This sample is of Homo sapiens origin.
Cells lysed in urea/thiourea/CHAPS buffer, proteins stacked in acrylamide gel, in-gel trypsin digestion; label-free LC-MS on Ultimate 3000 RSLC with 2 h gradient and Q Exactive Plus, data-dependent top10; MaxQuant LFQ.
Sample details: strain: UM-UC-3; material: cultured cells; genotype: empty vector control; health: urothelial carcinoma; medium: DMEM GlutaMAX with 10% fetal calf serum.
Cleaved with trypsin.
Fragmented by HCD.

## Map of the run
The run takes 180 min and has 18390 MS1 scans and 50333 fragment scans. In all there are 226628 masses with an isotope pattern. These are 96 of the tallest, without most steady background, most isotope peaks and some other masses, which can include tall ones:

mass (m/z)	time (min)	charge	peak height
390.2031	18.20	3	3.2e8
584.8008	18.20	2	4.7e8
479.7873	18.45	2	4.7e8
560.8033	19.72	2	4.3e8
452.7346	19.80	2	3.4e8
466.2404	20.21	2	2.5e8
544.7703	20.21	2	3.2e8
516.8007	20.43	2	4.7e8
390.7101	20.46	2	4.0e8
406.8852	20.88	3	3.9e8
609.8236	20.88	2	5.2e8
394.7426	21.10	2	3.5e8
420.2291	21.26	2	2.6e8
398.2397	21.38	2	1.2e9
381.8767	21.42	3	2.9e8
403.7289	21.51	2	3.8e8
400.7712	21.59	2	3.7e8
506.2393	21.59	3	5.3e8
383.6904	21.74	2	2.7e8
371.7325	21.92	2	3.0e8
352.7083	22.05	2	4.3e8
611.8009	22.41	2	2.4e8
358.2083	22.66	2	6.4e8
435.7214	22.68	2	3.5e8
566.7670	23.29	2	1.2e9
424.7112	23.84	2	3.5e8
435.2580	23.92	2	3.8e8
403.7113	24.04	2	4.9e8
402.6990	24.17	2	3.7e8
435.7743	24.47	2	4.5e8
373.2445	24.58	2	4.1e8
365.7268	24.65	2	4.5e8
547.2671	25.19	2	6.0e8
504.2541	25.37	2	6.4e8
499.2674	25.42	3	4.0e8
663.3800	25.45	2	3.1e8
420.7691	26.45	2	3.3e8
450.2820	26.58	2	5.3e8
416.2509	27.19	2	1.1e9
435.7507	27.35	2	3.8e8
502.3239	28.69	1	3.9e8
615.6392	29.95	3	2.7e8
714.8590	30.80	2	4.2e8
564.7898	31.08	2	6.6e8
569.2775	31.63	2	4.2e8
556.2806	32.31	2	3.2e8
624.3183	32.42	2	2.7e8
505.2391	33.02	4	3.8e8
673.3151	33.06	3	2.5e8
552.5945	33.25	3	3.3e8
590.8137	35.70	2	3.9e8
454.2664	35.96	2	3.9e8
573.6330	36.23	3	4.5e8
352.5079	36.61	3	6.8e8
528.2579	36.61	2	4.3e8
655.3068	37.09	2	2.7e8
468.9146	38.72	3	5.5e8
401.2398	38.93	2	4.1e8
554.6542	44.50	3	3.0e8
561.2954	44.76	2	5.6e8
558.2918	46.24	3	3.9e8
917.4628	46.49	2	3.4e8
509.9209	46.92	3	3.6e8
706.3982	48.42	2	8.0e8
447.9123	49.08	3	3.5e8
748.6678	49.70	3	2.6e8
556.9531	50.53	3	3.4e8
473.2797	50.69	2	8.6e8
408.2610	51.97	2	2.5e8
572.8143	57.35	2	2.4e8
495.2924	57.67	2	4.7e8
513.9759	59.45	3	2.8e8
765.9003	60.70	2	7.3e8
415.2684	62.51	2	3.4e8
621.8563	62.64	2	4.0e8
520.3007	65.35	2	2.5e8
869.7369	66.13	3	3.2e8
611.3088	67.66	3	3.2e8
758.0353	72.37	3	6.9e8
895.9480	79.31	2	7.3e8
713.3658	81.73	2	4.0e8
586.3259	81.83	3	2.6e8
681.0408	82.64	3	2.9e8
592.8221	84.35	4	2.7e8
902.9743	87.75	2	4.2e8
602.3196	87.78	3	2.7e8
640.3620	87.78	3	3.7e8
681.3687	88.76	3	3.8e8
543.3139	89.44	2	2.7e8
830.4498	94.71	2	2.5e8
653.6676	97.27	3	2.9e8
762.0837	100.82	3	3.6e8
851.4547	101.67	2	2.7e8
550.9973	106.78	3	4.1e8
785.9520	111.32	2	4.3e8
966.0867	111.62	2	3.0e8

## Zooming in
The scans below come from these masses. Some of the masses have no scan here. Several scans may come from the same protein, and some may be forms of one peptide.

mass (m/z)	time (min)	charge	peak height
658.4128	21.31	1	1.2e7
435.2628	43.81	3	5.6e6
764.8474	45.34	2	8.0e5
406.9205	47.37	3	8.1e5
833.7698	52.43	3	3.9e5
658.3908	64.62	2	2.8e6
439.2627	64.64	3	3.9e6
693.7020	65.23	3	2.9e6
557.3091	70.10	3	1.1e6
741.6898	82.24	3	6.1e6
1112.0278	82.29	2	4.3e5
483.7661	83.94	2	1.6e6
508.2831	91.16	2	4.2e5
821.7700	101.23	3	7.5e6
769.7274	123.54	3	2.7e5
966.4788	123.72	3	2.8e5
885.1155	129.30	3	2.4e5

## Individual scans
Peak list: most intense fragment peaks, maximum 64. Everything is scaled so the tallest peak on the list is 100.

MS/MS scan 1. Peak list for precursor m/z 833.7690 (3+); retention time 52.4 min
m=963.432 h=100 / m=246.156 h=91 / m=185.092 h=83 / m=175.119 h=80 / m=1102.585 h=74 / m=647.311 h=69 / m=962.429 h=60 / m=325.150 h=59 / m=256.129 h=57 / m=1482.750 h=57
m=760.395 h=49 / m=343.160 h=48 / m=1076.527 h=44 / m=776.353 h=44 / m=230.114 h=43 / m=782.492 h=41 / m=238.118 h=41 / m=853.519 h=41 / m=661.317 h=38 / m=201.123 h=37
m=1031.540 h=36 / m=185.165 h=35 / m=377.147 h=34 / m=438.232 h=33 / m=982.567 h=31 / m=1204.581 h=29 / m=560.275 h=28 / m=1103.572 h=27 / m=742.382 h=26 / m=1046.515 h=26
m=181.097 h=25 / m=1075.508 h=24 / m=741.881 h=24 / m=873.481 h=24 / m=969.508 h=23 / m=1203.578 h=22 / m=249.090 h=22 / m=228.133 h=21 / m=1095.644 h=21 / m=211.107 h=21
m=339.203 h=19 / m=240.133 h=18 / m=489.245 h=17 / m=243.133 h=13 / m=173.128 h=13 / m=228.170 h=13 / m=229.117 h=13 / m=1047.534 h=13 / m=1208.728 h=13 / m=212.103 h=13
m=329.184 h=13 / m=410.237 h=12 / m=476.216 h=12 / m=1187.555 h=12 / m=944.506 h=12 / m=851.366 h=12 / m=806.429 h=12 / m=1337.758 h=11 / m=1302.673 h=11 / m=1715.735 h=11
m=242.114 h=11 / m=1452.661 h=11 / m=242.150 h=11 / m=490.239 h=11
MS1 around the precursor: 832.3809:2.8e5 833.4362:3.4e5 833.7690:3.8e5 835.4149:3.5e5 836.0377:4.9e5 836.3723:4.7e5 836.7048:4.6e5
Match: unassigned

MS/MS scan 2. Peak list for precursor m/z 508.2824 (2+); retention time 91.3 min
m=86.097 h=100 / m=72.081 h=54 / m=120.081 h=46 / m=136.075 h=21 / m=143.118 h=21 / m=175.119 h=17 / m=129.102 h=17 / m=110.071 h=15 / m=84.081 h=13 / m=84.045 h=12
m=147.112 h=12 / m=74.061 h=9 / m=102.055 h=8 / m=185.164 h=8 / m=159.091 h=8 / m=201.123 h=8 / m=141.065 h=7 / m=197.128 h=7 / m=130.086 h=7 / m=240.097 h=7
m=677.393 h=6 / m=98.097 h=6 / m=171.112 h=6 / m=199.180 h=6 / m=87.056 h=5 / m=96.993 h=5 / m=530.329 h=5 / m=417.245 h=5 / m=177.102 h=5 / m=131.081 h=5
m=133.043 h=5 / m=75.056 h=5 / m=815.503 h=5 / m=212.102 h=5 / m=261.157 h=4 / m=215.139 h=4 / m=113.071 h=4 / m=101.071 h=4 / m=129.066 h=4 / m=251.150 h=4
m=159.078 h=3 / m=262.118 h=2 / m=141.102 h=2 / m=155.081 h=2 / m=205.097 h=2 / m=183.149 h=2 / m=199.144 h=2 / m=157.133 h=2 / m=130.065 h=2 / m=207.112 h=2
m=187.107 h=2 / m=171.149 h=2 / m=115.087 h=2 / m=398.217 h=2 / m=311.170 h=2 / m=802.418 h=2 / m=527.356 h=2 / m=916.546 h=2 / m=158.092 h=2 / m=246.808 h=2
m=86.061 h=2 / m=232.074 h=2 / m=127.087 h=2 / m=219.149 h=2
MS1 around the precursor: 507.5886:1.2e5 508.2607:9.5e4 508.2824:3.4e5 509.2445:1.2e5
Match: (-17.03)-QQVFLLER [0.99]
Source protein: Mitochondrial genome maintenance exonuclease 1 (MGME1, Q9BQP7)
Peak identities:
* 72.081 = imm V
* 84.045 = a_1
* 86.097 = imm L/I
* 101.071 = imm Q
* 102.055 = imm E
* 120.081 = imm F
* 158.092 = y_1-NH3
* 175.119 = y_1
* 212.102 = a_2
* 240.097 = b_2
* 261.157 = internal FL
* 311.170 = a_3
* 417.245 = y_3
* 530.329 = y_4
* 677.393 = y_5

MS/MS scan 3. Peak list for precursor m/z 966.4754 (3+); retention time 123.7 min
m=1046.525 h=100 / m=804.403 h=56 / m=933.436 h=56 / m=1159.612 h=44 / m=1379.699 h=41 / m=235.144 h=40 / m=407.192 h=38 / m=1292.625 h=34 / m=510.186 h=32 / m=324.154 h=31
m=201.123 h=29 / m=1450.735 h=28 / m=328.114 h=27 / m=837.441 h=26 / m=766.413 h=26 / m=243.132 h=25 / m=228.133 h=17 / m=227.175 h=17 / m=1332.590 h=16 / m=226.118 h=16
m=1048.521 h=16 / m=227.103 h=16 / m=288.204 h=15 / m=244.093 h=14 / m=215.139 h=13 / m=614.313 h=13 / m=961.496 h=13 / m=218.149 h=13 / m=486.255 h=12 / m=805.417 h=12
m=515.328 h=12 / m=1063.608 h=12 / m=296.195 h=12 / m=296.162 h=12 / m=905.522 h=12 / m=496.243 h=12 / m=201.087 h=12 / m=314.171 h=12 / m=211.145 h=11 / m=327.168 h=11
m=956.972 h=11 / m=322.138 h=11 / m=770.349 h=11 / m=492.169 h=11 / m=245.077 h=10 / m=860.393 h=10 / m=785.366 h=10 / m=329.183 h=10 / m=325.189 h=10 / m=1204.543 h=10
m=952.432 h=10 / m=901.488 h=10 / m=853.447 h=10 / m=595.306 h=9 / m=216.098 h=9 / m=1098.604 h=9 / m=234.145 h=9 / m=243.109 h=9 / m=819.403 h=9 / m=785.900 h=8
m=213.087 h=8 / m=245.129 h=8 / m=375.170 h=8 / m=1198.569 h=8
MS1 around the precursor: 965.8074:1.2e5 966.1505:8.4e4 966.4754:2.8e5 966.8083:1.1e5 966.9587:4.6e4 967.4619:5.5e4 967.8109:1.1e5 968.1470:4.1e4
Match: LESGVQFQN(+0.98)EAEIAGYILEC(+57.02)ENLLR at M+1 [0.50]; else LESGVQFQNEAEIAGYILEC(+57.02)ENLLR at M+2 [0.25]; else LESGVQFQ(+0.98)NEAEIAGYILEC(+57.02)ENLLR at M+1 [0.10]
A deamidated peptide is hard to tell from a heavier isotope of the unmodified one.
Source protein: Dystonin (DST, Q03001)
Peak identities (first sequence):
* 215.139 = a_2
* 243.132 = b_2
* 288.204 = y_2
* 296.162 = internal AEI-H2O
* 314.171 = internal AEI
* 486.255 = b_5
* 515.328 = y_4
* 614.313 = b_6
* 804.403 = y_6
* 933.436 = y_7
* 1046.525 = y_8
* 1159.612 = y_9
* 1204.543 = b_11
* 1379.699 = y_11
* 1450.735 = y_12

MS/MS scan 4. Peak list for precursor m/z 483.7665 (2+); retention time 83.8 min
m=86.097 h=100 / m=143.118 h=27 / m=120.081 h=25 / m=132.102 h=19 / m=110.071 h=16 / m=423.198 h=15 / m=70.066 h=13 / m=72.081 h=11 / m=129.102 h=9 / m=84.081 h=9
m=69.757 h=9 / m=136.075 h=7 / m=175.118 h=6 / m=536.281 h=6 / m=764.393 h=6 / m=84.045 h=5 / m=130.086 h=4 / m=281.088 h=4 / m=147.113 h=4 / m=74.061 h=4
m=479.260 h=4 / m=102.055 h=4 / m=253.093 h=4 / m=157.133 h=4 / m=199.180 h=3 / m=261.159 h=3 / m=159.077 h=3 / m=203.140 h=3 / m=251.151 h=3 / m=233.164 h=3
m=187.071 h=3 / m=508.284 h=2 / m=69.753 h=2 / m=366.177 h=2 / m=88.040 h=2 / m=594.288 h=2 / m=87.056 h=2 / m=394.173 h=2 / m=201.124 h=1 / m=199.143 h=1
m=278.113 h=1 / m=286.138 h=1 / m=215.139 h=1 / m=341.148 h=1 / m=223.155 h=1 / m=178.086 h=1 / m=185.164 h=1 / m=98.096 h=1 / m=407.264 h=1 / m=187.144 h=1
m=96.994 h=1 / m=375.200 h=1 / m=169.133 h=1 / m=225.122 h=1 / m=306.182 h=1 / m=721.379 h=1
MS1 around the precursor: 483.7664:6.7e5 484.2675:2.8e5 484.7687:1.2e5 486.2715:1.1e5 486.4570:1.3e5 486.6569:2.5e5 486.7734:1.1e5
Match: (+57.02)-IDHILDAL [0.50]
Source protein: Dolichyl-diphosphooligosaccharide--protein glycosyltransferase subunit 1 (RPN1, P04843), if the peptide is right
Peak identities:
* 86.097 = imm L/I
* 88.040 = imm D
* 110.071 = imm H
* 132.102 = y_1
* 143.118 = a_1
* 159.077 = internal DA-CO
* 187.071 = internal DA
* 203.140 = y_2
* 223.155 = internal HI-CO
* 251.151 = internal HI
* 253.093 = internal DH
* 286.138 = b_2
* 366.177 = internal DHI
* 423.198 = b_3
* 479.260 = internal DHIL
* 508.284 = a_4
* 536.281 = b_4
* 764.393 = b_6

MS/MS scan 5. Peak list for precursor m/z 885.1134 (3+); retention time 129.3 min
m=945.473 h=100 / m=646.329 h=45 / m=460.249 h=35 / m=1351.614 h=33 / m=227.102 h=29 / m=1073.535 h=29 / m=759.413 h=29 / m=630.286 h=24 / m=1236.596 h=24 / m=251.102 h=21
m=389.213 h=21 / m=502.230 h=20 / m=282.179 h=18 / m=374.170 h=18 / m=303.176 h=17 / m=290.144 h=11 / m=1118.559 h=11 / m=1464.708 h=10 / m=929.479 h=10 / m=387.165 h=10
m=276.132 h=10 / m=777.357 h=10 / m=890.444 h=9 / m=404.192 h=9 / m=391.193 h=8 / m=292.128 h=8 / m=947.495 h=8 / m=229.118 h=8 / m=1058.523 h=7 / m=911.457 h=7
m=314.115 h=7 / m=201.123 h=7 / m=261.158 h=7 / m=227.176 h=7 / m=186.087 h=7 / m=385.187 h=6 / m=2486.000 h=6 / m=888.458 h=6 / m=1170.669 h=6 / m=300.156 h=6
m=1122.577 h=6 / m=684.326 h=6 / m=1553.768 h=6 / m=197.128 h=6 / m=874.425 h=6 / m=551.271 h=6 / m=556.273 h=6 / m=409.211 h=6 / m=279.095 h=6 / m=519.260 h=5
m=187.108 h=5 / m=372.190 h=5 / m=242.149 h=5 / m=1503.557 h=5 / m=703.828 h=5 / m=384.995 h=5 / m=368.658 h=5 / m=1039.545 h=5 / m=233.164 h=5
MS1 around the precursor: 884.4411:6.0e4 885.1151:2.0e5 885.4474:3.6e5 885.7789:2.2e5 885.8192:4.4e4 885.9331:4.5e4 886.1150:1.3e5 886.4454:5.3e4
Match: VSLPEFQQFLLDYQGELWAVDR [0.99]
Source protein: 1-phosphatidylinositol 4,5-bisphosphate phosphodiesterase gamma-1 (PLCG1, P19174)
Peak identities:
* 186.087 = internal QG
* 187.108 = b_2
* 201.123 = internal SL
* 227.102 = internal PE
* 227.176 = internal LL
* 229.118 = internal LD
* 233.164 = internal FL-CO
* 251.102 = internal DY-CO
* 261.158 = internal FL
* 276.132 = internal FQ
* 279.095 = internal DY
* 282.179 = b_3-H2O
* 290.144 = y_2
* 292.128 = internal YQ
* 300.156 = internal GEL
* 372.190 = y_3-NH3
* 374.170 = internal PEF
* 389.213 = y_3
* 404.192 = internal FQQ
* 460.249 = y_4
* 502.230 = internal PEFQ
* 630.286 = internal PEFQQ
* 646.329 = y_5
* 759.413 = y_6
* 777.357 = internal PEFQQF
* 888.458 = y_7
* 911.457 = b_8-H2O
* 929.479 = b_8
* 945.473 = y_8
* 1058.523 = b_9-H2O
* 1073.535 = y_9
* 1236.596 = y_10
* 1351.614 = y_11
* 1464.708 = y_12

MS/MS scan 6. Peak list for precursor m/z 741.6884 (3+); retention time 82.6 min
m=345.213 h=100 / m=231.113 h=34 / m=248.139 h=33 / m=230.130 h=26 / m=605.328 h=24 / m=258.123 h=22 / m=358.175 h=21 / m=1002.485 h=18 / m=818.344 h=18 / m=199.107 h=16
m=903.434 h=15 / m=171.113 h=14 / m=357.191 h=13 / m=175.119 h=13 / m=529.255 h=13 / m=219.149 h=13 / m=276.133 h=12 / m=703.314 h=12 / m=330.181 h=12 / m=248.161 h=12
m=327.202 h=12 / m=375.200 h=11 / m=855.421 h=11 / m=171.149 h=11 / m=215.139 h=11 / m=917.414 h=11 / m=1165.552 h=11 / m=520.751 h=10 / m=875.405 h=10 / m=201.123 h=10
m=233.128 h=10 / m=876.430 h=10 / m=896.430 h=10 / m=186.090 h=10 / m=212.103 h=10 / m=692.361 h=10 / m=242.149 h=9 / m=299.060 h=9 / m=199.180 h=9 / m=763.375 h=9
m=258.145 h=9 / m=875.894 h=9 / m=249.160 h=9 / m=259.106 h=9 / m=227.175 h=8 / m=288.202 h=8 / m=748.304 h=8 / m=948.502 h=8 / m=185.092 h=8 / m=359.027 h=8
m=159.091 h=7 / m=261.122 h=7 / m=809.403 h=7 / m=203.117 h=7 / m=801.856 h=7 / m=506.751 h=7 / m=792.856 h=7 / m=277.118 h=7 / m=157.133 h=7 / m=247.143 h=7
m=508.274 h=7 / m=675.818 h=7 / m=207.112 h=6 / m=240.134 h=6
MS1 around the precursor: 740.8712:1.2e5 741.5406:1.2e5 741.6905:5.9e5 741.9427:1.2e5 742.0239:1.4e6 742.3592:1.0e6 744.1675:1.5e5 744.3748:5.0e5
Match: QFVVFEGNHYFYSPYPTK [0.99]
Source protein: Dolichyl-diphosphooligosaccharide--protein glycosyltransferase subunit 1 (RPN1, P04843)
Peak identities:
* 171.113 = internal PT-CO
* 185.092 = internal SP
* 199.107 = internal PT
* 219.149 = internal FV-CO
* 233.128 = internal PY-CO
* 247.143 = internal FV
* 248.139 = a_2
* 248.161 = y_2
* 258.123 = b_2-H2O
* 259.106 = b_2-NH3
* 261.122 = internal PY
* 276.133 = b_2
* 277.118 = internal FE
* 327.202 = y_3-H2O
* 345.213 = y_3
* 357.191 = b_3-H2O
* 358.175 = b_3-NH3
* 375.200 = b_3
* 508.274 = y_4
* 520.751 = b_9-H2O^2
* 605.328 = y_5
* 675.818 = b_11-H2O^2
* 692.361 = y_6
* 792.856 = y_13-H2O^2
* 801.856 = y_13^2
* 855.421 = y_7
* 875.405 = y_14^2
* 903.434 = b_8-H2O
* 1002.485 = y_8
* 1165.552 = y_9

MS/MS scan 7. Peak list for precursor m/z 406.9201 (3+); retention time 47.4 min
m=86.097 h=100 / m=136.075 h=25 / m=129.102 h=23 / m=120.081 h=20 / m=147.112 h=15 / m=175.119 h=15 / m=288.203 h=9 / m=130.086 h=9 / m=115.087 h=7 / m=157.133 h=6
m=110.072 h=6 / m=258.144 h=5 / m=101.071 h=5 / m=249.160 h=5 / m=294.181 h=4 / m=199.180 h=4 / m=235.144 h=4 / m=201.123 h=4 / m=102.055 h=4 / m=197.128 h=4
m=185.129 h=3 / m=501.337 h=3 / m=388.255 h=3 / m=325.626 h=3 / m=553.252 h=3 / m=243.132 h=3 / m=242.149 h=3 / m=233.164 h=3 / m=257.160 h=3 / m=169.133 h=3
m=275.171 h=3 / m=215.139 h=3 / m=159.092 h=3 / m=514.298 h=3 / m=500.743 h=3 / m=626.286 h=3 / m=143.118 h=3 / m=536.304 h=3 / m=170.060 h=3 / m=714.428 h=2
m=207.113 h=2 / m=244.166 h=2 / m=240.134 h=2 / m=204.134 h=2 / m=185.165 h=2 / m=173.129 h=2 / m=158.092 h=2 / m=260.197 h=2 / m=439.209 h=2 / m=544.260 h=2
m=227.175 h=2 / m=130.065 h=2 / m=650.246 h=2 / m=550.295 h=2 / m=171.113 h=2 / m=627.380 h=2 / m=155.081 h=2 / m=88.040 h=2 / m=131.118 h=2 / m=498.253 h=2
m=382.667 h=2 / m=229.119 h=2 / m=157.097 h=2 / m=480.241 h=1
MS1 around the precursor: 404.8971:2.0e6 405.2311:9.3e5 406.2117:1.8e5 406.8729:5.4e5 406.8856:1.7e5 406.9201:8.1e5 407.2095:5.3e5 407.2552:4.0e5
Match: LKEFSILLQK [0.80]; else LLEKFSLIQK [0.10]
Another sequence also explains some of the peaks.
Source protein: Dystonin (DST, Q03001), if the peptide is right
Peak identities (first sequence):
* 86.097 = imm L/I
* 101.071 = imm Q
* 102.055 = imm E
* 120.081 = imm F
* 129.102 = y_1-H2O
* 130.086 = y_1-NH3
* 147.112 = y_1
* 173.129 = internal SI-CO
* 199.180 = internal IL-CO
* 201.123 = internal SI
* 227.175 = internal IL
* 242.149 = internal LQ
* 257.160 = y_2-H2O
* 258.144 = y_2-NH3
* 275.171 = y_2
* 388.255 = y_3
* 501.337 = y_4

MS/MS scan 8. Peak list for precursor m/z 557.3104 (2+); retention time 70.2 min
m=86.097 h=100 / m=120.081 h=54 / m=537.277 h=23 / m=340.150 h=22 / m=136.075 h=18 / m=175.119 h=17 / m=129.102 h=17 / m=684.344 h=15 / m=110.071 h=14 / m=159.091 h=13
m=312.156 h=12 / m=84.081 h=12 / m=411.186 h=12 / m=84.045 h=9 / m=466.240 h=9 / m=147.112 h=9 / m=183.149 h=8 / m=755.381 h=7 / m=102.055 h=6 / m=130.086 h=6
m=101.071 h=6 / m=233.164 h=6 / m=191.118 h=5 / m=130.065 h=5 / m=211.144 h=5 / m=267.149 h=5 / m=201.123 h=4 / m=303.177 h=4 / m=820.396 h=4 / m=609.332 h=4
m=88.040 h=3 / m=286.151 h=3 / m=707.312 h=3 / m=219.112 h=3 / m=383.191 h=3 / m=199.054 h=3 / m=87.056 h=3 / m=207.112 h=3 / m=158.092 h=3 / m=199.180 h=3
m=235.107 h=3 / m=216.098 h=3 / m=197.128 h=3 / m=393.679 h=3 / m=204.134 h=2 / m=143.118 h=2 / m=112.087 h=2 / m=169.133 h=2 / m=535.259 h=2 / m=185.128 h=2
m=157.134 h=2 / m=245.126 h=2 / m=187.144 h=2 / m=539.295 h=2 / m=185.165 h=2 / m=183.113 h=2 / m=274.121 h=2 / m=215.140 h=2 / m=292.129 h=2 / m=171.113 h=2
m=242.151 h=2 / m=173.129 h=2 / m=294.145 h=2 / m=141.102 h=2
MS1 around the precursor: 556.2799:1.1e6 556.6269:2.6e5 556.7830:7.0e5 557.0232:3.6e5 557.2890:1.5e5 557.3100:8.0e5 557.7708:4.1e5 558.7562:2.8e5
Match: no reliable match

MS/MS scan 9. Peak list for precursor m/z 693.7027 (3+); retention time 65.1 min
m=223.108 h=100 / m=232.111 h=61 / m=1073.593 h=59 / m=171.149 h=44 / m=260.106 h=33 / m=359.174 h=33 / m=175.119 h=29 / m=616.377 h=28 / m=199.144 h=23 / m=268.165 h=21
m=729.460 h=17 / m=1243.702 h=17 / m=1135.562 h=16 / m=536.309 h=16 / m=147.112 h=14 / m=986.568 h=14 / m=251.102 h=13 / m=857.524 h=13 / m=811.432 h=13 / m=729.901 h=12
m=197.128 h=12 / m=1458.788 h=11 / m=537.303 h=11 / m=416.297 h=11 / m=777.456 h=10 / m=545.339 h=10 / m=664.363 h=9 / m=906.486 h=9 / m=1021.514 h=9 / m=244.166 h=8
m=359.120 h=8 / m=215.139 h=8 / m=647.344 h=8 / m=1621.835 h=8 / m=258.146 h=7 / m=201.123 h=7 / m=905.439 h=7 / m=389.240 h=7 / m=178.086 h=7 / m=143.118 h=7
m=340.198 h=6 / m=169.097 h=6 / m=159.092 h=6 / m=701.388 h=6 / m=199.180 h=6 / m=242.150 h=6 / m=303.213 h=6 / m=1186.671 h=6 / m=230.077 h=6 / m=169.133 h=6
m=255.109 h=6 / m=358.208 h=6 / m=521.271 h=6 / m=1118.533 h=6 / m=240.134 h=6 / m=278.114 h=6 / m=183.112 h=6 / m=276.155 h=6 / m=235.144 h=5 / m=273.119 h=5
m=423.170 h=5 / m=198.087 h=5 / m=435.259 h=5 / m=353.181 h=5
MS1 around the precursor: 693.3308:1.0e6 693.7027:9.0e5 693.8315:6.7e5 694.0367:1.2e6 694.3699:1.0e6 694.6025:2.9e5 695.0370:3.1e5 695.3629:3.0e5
Match: VVC(+57.02)VYGGTGISEQIAELKR [0.99]
Source protein: Probable ATP-dependent RNA helicase DDX46 (DDX46, Q7L014)
Peak identities:
* 171.149 = a_2
* 175.119 = y_1
* 183.112 = internal IS-H2O
* 199.144 = b_2
* 201.123 = internal IS
* 232.111 = internal VC(+57.02)-CO
* 240.134 = internal GIS-H2O
* 242.150 = internal QI
* 258.146 = internal GIS
* 260.106 = internal VC(+57.02)
* 273.119 = internal GGTG
* 278.114 = internal YGG
* 303.213 = y_2
* 359.174 = b_3
* 416.297 = y_3
* 423.170 = internal C(+57.02)VY
* 537.303 = y_9^2
* 545.339 = y_4
* 616.377 = y_5
* 664.363 = y_12-NH3^2
* 701.388 = y_13^2
* 729.460 = y_6
* 729.901 = y_14^2
* 811.432 = y_15^2
* 857.524 = y_7
* 986.568 = y_8
* 1073.593 = y_9
* 1186.671 = y_10
* 1243.702 = y_11
* 1458.788 = y_14

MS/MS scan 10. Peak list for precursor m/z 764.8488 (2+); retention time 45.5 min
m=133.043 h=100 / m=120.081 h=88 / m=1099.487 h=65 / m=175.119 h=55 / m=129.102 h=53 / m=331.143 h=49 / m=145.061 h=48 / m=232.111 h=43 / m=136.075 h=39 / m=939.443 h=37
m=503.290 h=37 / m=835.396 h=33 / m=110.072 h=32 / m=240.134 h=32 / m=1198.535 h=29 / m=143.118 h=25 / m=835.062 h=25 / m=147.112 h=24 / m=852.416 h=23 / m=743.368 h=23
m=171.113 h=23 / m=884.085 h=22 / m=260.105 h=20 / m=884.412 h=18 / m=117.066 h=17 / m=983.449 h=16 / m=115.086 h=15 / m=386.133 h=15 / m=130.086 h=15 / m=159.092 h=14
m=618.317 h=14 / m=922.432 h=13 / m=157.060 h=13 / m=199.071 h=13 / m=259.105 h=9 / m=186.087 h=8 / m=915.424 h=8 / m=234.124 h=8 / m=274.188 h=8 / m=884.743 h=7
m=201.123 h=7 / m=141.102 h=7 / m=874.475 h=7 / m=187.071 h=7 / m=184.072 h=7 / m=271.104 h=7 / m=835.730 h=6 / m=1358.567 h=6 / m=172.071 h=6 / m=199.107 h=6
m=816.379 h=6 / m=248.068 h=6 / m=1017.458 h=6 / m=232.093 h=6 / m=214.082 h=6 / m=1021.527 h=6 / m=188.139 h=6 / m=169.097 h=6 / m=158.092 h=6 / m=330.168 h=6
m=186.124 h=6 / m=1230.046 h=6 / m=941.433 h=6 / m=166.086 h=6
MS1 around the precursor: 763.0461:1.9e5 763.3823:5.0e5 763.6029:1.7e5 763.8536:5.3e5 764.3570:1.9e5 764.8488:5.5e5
Match: GLC(+57.02)VC(+57.02)SSFDQTVR [0.99]
Source protein: Dynein axonemal assembly factor 10 (DNAAF10, Q96MX6)
Peak identities:
* 120.081 = imm F
* 133.043 = imm C(cam)
* 143.118 = a_2
* 158.092 = y_1-NH3
* 171.113 = b_2
* 175.119 = y_1
* 274.188 = y_2
* 331.143 = b_3
* 503.290 = y_4
* 618.317 = y_5
* 835.396 = y_7-NH3
* 852.416 = y_7
* 922.432 = y_8-NH3
* 939.443 = y_8
* 1099.487 = y_9
* 1198.535 = y_10
* 1358.567 = y_11

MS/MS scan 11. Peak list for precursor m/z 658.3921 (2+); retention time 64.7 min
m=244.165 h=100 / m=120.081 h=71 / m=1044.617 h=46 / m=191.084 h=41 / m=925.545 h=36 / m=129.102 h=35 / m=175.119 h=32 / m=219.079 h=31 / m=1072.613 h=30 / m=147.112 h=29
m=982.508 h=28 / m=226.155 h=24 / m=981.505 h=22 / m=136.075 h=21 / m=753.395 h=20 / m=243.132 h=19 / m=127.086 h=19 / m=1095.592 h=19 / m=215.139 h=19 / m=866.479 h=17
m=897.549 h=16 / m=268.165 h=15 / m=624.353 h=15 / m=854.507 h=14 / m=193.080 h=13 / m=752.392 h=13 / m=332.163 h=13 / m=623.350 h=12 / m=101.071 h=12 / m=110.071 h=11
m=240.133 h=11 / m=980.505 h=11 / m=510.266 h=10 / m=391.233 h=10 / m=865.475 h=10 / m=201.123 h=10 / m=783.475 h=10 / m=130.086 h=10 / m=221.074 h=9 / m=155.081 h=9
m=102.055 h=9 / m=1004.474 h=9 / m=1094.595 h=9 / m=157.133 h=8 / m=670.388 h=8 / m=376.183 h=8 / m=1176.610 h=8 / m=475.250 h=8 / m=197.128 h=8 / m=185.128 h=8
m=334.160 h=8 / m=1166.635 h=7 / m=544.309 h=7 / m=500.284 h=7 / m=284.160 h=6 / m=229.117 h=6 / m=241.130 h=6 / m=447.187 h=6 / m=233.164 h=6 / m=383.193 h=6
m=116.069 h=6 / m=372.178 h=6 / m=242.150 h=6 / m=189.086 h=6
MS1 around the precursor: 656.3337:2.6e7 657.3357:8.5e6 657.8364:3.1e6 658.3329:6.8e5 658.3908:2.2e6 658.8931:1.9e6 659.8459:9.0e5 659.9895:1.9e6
Match: TRIEGLLAAFPK [0.99]
Source protein: Coatomer subunit delta (ARCN1, P48444)
Peak identities:
* 102.055 = imm E
* 120.081 = imm F
* 129.102 = y_1-H2O
* 130.086 = y_1-NH3
* 147.112 = y_1
* 226.155 = y_2-H2O
* 241.130 = b_2-NH3
* 244.165 = y_2
* 391.233 = y_3
* 500.284 = b_4
* 670.388 = b_6
* 783.475 = b_7
* 854.507 = b_8
* 897.549 = a_9
* 925.545 = b_9
* 1044.617 = a_10
* 1072.613 = b_10

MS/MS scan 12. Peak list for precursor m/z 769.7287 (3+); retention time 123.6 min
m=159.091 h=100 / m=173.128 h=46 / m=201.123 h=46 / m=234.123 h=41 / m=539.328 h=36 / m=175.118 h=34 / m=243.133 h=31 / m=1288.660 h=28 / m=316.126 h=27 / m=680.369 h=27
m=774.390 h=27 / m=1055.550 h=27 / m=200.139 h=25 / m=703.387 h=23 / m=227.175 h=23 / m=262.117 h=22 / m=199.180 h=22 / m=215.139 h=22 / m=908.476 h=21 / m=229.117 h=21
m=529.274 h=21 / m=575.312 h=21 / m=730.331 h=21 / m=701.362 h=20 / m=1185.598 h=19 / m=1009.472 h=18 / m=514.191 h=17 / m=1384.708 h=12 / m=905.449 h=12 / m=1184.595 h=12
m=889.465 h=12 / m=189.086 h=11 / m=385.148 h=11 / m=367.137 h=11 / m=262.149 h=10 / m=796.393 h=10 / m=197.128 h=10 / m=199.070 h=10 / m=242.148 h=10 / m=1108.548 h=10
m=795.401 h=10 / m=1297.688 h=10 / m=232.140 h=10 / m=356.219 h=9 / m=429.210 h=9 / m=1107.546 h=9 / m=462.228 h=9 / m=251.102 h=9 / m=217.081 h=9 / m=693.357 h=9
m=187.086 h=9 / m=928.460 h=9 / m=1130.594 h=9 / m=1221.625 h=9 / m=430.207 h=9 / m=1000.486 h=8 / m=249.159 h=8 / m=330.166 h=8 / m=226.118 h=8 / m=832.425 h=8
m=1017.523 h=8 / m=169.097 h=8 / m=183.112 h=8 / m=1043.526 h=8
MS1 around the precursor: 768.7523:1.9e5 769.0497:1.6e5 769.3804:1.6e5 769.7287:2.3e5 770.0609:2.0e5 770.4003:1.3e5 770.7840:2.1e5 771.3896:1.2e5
Match: ESWELLYSLEFLDKEFTR at M+2 [0.90]
Source protein: Integrator complex subunit 10 (INTS10, Q9NVR2)
Peak identities:
* 159.091 = imm W
* 175.118 = y_1
* 189.086 = a_2
* 199.070 = b_2-H2O
* 217.081 = b_2
* 330.166 = internal SLE
* 356.219 = internal ELL
* 385.148 = b_3-H2O
* 429.210 = internal WEL
* 514.191 = b_4-H2O
* 680.369 = y_5
* 774.390 = y_12^2
* 795.401 = y_6
* 908.476 = y_7
* 1055.550 = y_8
* 1184.595 = y_9
* 1185.598 = y_9+i
* 1297.688 = y_10
* 1384.708 = y_11

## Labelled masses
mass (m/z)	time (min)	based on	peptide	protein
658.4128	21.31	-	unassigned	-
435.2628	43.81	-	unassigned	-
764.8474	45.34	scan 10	GLC(+57.02)VC(+57.02)SSFDQTVR	DNAAF10
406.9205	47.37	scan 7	LKEFSILLQK (uncertain)	DST, if the peptide is right
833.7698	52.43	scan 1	unassigned	-
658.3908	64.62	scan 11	TRIEGLLAAFPK	ARCN1
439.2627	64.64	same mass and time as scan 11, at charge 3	TRIEGLLAAFPK	ARCN1
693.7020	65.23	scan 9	VVC(+57.02)VYGGTGISEQIAELKR	DDX46
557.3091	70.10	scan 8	unassigned	-
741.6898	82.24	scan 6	QFVVFEGNHYFYSPYPTK	RPN1
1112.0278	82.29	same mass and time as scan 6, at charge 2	QFVVFEGNHYFYSPYPTK	RPN1
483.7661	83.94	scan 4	(+57.02)-IDHILDAL (uncertain)	RPN1, if the peptide is right
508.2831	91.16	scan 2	(-17.03)-QQVFLLER	MGME1
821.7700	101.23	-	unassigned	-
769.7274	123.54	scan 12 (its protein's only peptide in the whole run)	ESWELLYSLEFLDKEFTR at M+2	INTS10 (rests on one peptide)
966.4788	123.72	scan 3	LESGVQFQN(+0.98)EAEIAGYILEC(+57.02)ENLLR at M+1 (uncertain)	DST
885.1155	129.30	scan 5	VSLPEFQQFLLDYQGELWAVDR	PLCG1